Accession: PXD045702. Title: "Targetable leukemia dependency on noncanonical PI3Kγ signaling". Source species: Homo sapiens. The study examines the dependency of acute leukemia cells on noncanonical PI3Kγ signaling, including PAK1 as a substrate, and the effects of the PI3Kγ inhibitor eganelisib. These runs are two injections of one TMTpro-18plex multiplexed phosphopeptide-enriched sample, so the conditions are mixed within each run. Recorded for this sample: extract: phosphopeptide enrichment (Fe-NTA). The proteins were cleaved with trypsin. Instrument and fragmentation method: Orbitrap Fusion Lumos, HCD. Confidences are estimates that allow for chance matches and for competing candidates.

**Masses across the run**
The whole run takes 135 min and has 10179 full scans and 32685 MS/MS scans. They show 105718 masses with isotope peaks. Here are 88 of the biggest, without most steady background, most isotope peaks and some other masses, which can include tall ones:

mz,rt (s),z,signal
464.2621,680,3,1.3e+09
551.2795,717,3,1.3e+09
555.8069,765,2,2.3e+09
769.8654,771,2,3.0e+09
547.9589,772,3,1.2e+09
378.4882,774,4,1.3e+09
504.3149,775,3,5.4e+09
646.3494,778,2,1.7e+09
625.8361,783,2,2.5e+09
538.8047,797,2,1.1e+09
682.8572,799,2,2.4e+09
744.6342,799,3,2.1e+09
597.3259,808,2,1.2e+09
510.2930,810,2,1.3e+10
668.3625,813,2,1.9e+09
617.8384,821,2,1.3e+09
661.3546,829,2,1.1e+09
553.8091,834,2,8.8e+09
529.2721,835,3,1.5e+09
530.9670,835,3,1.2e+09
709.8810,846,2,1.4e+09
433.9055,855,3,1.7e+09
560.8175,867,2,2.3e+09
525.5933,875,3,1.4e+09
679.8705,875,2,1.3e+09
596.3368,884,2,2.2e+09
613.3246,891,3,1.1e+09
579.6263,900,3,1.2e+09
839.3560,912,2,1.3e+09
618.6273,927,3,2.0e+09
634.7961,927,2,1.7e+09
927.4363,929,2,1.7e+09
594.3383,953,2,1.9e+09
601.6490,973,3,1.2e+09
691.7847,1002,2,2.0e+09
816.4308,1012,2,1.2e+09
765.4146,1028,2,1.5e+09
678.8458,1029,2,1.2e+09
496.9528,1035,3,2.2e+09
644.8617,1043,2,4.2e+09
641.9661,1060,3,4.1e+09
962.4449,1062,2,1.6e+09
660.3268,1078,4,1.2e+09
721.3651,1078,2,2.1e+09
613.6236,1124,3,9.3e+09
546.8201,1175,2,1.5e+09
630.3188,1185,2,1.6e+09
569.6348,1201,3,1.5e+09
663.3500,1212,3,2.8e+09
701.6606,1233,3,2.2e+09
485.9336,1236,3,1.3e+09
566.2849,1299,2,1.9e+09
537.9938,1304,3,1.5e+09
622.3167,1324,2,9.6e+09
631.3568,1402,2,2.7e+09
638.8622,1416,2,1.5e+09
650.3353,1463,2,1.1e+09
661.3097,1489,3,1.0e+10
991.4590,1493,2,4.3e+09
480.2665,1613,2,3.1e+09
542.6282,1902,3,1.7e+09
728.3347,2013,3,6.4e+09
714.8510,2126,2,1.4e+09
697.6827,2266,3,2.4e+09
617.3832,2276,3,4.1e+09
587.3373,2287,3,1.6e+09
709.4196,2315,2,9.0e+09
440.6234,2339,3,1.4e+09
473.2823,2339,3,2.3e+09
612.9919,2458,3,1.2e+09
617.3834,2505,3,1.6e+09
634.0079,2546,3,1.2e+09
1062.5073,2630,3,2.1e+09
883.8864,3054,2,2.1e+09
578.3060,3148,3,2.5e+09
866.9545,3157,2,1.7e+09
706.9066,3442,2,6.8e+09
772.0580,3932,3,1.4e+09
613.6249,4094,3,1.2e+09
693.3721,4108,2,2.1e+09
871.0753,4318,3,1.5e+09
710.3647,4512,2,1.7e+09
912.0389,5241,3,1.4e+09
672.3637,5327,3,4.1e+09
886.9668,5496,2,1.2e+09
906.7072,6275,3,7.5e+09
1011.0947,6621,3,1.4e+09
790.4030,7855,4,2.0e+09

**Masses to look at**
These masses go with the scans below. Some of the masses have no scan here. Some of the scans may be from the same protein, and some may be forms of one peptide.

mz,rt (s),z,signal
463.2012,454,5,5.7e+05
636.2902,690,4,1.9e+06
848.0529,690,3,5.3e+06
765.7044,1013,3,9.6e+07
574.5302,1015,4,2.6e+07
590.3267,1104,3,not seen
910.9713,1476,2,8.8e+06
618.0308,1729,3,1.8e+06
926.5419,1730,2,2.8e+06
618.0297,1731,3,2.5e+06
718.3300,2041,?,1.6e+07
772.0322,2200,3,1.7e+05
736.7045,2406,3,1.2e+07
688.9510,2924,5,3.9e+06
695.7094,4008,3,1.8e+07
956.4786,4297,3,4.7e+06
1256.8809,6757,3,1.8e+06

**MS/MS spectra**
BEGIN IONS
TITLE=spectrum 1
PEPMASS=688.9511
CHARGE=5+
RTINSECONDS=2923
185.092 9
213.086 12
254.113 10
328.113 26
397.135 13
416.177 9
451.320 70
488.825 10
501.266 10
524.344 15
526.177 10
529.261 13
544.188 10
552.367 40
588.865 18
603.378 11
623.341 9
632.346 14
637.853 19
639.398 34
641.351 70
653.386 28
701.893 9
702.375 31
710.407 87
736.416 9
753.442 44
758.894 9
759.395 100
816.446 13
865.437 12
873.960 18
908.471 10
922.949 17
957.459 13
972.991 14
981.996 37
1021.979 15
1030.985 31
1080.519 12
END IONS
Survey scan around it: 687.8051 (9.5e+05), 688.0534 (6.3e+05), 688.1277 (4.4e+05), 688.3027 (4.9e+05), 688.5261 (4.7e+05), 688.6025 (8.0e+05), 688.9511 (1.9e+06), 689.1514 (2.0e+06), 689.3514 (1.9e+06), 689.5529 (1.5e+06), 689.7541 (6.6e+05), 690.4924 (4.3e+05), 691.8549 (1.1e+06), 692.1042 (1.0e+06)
Proposed peptides: {"[TMTpro]-GK[TMTpro]LS[Phospho]AEENPDDSEVPSSSGINSTK[TMTpro]": 0.99}
Protein: General transcription factor 3C polypeptide 3 (GTF3C3, Q9Y5Q9)
Ions assigned: 185.092 int PS; 213.086 int PD; 328.113 int PDD; 416.177 int PSSSG; 451.320 y1; 488.825 b4-H3PO4++; 524.344 b5-H3PO4++; 529.261 int PSSSGI; 544.188 int PDDSE; 552.367 y2; 588.865 b6-H3PO4++; 632.346 y10-H2O++; 637.853 b6++; 639.398 y3; 641.351 y10++; 653.386 b7-H3PO4++; 702.375 b7++; 710.407 b8-H3PO4++; 736.416 y4-NH3; 753.442 y4; 759.395 b8++; 816.446 b10-H3PO4++; 865.437 b10++; 873.960 b11-H3PO4++; 922.949 b11++; 957.459 b12-H2O++; 981.996 b13-H3PO4++; 1021.979 b13-H2O++; 1030.985 b13++; 1080.519 b14++

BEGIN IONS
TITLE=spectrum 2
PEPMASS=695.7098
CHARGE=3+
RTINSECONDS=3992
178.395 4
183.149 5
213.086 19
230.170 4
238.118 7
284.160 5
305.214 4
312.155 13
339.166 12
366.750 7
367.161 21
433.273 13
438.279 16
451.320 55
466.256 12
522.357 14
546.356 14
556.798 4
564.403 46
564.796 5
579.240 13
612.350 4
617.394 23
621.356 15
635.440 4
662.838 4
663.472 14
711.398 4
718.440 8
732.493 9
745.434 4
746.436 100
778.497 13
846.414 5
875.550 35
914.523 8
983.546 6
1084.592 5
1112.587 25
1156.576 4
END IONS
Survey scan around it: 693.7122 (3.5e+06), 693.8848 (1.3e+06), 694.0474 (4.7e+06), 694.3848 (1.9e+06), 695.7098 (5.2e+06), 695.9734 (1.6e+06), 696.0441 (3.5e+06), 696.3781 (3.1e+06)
Proposed peptides: {"[TMTpro]-QLAEPAS[Phospho]EPDVLK[TMTpro]": 0.99}
Protein: MAX gene-associated protein (MGA, Q8IWI9)
Ions assigned: 213.086 int PD; 305.214 intact tag; 312.155 int PDV; 433.273 b1; 438.279 y5++; 451.320 y1; 546.356 b2; 564.403 y2; 617.394 b3; 621.356 y9-H3PO4++; 663.472 y3; 718.440 a4; 746.436 b4; 778.497 y4; 875.550 y5; 914.523 b6; 983.546 b7-H3PO4; 1112.587 b8-H3PO4

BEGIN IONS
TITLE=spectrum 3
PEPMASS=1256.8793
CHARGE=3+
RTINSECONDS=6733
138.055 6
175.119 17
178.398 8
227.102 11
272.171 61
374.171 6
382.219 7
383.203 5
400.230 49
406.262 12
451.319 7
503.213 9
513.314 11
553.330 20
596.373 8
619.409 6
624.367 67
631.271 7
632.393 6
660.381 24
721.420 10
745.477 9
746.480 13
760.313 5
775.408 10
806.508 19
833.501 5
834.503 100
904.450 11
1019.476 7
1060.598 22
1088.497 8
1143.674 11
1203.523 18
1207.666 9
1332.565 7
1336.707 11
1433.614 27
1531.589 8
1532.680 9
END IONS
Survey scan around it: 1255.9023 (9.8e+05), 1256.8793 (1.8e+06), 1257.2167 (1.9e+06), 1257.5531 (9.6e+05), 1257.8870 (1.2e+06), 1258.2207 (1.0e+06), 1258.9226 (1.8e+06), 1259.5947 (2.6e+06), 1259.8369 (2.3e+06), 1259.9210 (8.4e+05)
Proposed peptides: {"[TMTpro]-TFAPLPEFEQEEDDGEVTEDS[Phospho]DEDFIQPR": 0.99}
Protein: E3 ubiquitin-protein ligase TRIM33 (TRIM33, Q9UPN9)
Ions assigned: 175.119 y1; 227.102 int PE; 272.171 y2; 374.171 int PEF; 382.219 y3-H2O; 383.203 y3-NH3; 400.230 y3; 406.262 b1; 503.213 int PEFE; 513.314 y4; 553.330 b2; 596.373 a3; 624.367 b3; 631.271 int PEFEQ; 660.381 y5; 721.420 b4; 760.313 int PEFEQE; 775.408 y6; 806.508 a5; 834.503 b5; 904.450 y7; 1019.476 y8; 1060.598 b7; 1088.497 y9-H3PO4; 1203.523 y10-H3PO4; 1207.666 b8; 1332.565 y11-H3PO4; 1336.707 b9; 1433.614 y12-H3PO4; 1531.589 y12; 1532.680 y13-H3PO4

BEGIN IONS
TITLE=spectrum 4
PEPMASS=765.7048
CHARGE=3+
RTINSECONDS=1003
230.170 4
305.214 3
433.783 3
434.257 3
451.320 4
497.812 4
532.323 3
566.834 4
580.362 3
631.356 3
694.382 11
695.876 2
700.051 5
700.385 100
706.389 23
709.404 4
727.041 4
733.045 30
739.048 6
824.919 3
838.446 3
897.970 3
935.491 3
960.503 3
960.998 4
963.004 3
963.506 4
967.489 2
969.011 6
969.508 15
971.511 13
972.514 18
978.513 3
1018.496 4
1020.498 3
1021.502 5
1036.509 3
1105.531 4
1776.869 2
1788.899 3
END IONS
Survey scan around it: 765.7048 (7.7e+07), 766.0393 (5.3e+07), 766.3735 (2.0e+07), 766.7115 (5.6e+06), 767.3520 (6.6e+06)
Proposed peptides: {"[TMTpro]-EK[TMTpro]QS[Phospho]S[Phospho]EEEEK[TMTpro]": 0.99}
Protein: Zinc transporter SLC39A7 (SLC39A7, Q92504)
Ions assigned: 305.214 intact tag; 433.783 b2++; 434.257 b1; 451.320 y1; 497.812 b3++; 532.323 b4-H3PO4++; 580.362 y2; 709.404 y3; 733.045 prec-H3PO4+++; 838.446 y4; 967.489 y5; 1036.509 y6-H3PO4

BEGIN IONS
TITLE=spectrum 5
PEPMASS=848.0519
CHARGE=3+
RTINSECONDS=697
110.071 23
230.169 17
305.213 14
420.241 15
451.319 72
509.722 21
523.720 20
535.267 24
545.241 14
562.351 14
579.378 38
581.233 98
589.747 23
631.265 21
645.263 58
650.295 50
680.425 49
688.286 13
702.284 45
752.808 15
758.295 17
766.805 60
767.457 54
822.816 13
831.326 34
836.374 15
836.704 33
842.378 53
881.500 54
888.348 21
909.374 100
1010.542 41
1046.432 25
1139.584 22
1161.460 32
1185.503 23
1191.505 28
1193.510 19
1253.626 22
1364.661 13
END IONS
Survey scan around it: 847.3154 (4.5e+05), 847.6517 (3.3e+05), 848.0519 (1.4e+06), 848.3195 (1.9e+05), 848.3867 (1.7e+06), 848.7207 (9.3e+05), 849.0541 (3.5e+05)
Proposed peptides: {"[TMTpro]-DDDSGDHDQNEENSTQK[TMTpro]": 0.99}
Protein: Eukaryotic translation initiation factor 4E type 2 (EIF4E2, O60573)
Ions assigned: 110.071 immonium H; 305.213 intact tag; 420.241 b1; 451.319 y1; 523.720 b7++; 535.267 b2; 562.351 y2-NH3; 579.378 y2; 581.233 b8++; 645.263 b9++; 650.295 b3; 680.425 y3; 702.284 b10++; 758.295 b11-NH3++; 766.805 b11++; 767.457 y4; 822.816 b12-NH3++; 831.326 b12++; 842.378 prec-NH3+++; 881.500 y5; 888.348 b13++; 909.374 b6; 1010.542 y6; 1046.432 b7; 1139.584 y7; 1161.460 b8; 1253.626 y8; 1364.661 y9-NH3

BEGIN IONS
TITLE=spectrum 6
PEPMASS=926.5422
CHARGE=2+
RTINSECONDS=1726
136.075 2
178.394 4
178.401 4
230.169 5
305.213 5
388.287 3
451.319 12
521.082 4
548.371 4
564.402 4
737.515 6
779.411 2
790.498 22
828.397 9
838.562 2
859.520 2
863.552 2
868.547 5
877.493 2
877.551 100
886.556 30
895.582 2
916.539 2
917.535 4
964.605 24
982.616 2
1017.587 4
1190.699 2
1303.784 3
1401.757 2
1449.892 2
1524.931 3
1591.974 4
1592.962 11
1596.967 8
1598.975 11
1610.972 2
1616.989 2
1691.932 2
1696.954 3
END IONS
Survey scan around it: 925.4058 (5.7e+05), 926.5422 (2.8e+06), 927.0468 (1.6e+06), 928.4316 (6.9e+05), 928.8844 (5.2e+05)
Proposed peptides: {"[TMTpro]-K[TMTpro]TGS[Phospho]PEIK[TMTpro]": 0.99}
Protein: Histone-lysine N-methyltransferase NSD3 (NSD3, Q9BZ95)
Ions assigned: 305.213 intact tag; 451.319 y1; 564.402 y2; 737.515 b1; 790.498 y4; 838.562 b2; 859.520 y5-H3PO4; 877.551 prec-H3PO4++; 895.582 b3; 916.539 y6-H3PO4; 917.535 prec-H2O++; 964.605 b4-H3PO4; 1017.587 y7-H3PO4; 1190.699 b6-H3PO4; 1303.784 b7-H3PO4; 1401.757 b7

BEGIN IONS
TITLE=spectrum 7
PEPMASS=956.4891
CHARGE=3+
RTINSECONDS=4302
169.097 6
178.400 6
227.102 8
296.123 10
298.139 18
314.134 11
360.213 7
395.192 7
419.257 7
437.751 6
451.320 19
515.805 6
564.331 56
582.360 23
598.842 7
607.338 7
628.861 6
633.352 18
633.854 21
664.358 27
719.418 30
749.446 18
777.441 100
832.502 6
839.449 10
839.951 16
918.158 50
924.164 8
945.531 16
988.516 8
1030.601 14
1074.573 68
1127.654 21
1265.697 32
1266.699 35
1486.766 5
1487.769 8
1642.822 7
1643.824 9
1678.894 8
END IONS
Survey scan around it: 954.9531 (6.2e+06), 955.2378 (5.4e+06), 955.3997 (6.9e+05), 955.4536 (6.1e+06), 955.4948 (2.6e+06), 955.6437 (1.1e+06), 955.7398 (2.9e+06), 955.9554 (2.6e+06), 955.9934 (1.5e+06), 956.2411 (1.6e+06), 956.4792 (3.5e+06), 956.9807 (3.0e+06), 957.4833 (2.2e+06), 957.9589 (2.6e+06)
Proposed peptides: {"[TMTpro]-NTSGLPAEPESVSS[Phospho]PPTLHMK[TMTpro]": 0.98}
Protein: MAX gene-associated protein (MGA, Q8IWI9)
Ions assigned: 169.097 int PA; 227.102 int EP; 296.123 int PES-H2O; 298.139 int PAE; 314.134 int PES; 360.213 y3++; 395.192 int PAEP; 419.257 b1; 451.320 y1; 515.805 y6++; 564.331 y7++; 582.360 y2; 598.842 y8-H3PO4++; 607.338 b3; 664.358 b4; 719.418 y3; 749.446 a5; 777.441 b5; 832.502 y4; 945.531 b7; 1030.601 y6; 1074.573 b8; 1127.654 y7; 1486.766 b12; 1487.769 b12 13C; 1642.822 b14-H3PO4; 1643.824 b14-H3PO4 13C

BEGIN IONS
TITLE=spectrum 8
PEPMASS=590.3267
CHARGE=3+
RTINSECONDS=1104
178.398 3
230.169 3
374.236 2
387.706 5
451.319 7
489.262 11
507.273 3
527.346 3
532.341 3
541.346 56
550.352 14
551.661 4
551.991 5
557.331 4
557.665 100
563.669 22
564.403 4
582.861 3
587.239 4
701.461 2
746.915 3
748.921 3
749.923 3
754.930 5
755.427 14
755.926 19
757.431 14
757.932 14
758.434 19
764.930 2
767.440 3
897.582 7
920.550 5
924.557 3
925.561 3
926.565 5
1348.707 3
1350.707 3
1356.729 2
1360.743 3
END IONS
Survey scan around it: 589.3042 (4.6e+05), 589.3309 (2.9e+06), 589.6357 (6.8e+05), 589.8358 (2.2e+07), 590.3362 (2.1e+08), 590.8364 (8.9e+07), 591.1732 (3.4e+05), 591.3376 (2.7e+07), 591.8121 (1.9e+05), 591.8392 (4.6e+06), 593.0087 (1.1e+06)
Proposed peptides: {"[TMTpro]-S[Phospho]DERPVHIK[TMTpro]": 0.99}
Protein: E3 ubiquitin-protein ligase TRIM33 (TRIM33, Q9UPN9)
Ions assigned: 387.706 b4-H3PO4++; 451.319 y1; 489.262 b2-H3PO4; 527.346 y6++; 557.665 prec-H3PO4+++; 564.403 y2; 582.861 y7-H2O++; 587.239 b2; 701.461 y3; 897.582 y5

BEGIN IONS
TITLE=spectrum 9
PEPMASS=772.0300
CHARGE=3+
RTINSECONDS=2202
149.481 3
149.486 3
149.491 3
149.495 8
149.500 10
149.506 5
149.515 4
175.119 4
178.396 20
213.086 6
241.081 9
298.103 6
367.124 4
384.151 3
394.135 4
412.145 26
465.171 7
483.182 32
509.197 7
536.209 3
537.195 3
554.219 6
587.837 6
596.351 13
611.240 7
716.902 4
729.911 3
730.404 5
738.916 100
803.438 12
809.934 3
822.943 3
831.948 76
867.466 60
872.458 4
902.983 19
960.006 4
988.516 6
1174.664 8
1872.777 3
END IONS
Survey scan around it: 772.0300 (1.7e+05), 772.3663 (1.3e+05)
Proposed peptides: {"[Acetyl]-S[Phospho]EGNAAGEPSTPGGPRPLLTGAR": 0.90}
Protein: DNA-directed RNA polymerase III subunit RPC4 (POLR3D, P05423)
Ions assigned: 175.119 y1; 241.081 b2-H3PO4; 298.103 b3-H3PO4; 412.145 b4-H3PO4; 483.182 b5-H3PO4; 554.219 b6-H3PO4; 587.837 y12-NH3++; 596.351 y12++; 611.240 b7-H3PO4; 729.911 y15-H2O++; 730.404 y15-NH3++; 738.916 y15++; 803.438 y16++; 822.943 y17-H2O++; 831.948 y17++; 867.466 y18++; 902.983 y19++; 960.006 y20++; 988.516 y21++; 1174.664 y12-NH3

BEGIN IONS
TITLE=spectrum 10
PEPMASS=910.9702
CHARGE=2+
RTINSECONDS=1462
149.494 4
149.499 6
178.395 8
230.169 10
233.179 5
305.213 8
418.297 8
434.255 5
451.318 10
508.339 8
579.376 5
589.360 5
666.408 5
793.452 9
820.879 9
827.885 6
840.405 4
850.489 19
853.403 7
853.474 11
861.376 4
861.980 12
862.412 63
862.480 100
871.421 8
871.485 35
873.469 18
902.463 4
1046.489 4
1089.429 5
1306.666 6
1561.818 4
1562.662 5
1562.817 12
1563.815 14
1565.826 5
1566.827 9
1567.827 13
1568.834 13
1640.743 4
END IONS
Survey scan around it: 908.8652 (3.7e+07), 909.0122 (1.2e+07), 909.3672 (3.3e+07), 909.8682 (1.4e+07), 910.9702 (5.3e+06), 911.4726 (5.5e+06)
Proposed peptides: {"[TMTpro]-LGNSGAS[Phospho]PSSAGK[TMTpro]": 0.70, "[TMTpro]-LGNS[Phospho]GASPSSAGK[TMTpro]": 0.25}
These differ only in where the modification sits.
Protein: MAX gene-associated protein (MGA, Q8IWI9)
Ions assigned under the best match: 305.213 intact tag; 418.297 b1; 451.318 y1; 508.339 y2; 579.376 y3; 589.360 b3; 666.408 y4; 850.489 y6; 861.980 prec-H3PO4++; 873.469 b7-H3PO4; 902.463 prec-NH3++

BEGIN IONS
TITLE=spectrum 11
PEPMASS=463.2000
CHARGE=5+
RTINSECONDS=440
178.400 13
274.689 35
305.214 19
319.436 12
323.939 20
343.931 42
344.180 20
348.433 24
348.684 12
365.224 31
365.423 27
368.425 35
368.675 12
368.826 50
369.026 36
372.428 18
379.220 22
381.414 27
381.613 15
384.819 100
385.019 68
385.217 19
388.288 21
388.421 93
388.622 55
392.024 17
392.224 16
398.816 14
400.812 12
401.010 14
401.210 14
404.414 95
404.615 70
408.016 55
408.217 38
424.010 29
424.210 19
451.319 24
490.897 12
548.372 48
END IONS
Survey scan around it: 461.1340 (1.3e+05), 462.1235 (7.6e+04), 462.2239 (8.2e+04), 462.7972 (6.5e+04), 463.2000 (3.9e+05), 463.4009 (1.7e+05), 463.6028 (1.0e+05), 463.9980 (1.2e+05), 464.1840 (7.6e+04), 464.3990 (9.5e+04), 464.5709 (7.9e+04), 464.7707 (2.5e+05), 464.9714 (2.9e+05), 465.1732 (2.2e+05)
Proposed peptides: unassigned

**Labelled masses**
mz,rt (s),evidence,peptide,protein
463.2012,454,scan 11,no label,-
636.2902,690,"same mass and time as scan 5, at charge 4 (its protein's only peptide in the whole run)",[TMTpro]-DDDSGDHDQNEENSTQK[TMTpro],EIF4E2 (rests on one peptide)
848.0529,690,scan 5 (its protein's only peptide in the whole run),[TMTpro]-DDDSGDHDQNEENSTQK[TMTpro],EIF4E2 (rests on one peptide)
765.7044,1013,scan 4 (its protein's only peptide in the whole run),[TMTpro]-EK[TMTpro]QS[Phospho]S[Phospho]EEEEK[TMTpro],SLC39A7 (rests on one peptide)
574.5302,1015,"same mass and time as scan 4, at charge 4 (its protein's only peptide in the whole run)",[TMTpro]-EK[TMTpro]QS[Phospho]S[Phospho]EEEEK[TMTpro],SLC39A7 (rests on one peptide)
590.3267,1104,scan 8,[TMTpro]-S[Phospho]DERPVHIK[TMTpro],TRIM33
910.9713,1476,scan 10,[TMTpro]-LGNSGAS[Phospho]PSSAGK[TMTpro] (site uncertain),MGA
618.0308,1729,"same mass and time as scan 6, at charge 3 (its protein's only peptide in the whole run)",[TMTpro]-K[TMTpro]TGS[Phospho]PEIK[TMTpro],NSD3 (rests on one peptide)
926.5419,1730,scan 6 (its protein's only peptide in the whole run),[TMTpro]-K[TMTpro]TGS[Phospho]PEIK[TMTpro],NSD3 (rests on one peptide)
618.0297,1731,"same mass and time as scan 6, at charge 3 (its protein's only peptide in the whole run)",[TMTpro]-K[TMTpro]TGS[Phospho]PEIK[TMTpro],NSD3 (rests on one peptide)
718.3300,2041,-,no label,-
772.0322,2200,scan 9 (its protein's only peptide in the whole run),[Acetyl]-S[Phospho]EGNAAGEPSTPGGPRPLLTGAR,POLR3D (rests on one peptide)
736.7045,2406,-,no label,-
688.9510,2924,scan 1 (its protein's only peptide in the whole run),[TMTpro]-GK[TMTpro]LS[Phospho]AEENPDDSEVPSSSGINSTK[TMTpro],GTF3C3 (rests on one peptide)
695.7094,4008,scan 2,[TMTpro]-QLAEPAS[Phospho]EPDVLK[TMTpro],MGA
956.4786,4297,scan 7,[TMTpro]-NTSGLPAEPESVSS[Phospho]PPTLHMK[TMTpro],MGA
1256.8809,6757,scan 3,[TMTpro]-TFAPLPEFEQEEDDGEVTEDS[Phospho]DEDFIQPR,TRIM33

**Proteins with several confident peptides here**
- Scans 2, 7 and 10: 3 peptides of MAX gene-associated protein (MGA, Q8IWI9). These scans cover residues 2915-2927, 2950-2970 and 3053-3065 of its 3065 residues.
- Scans 3 and 8: 2 peptides of E3 ubiquitin-protein ligase TRIM33 (TRIM33, Q9UPN9). These scans cover residues 1085-1113 and 1119-1127 of its 1127 residues.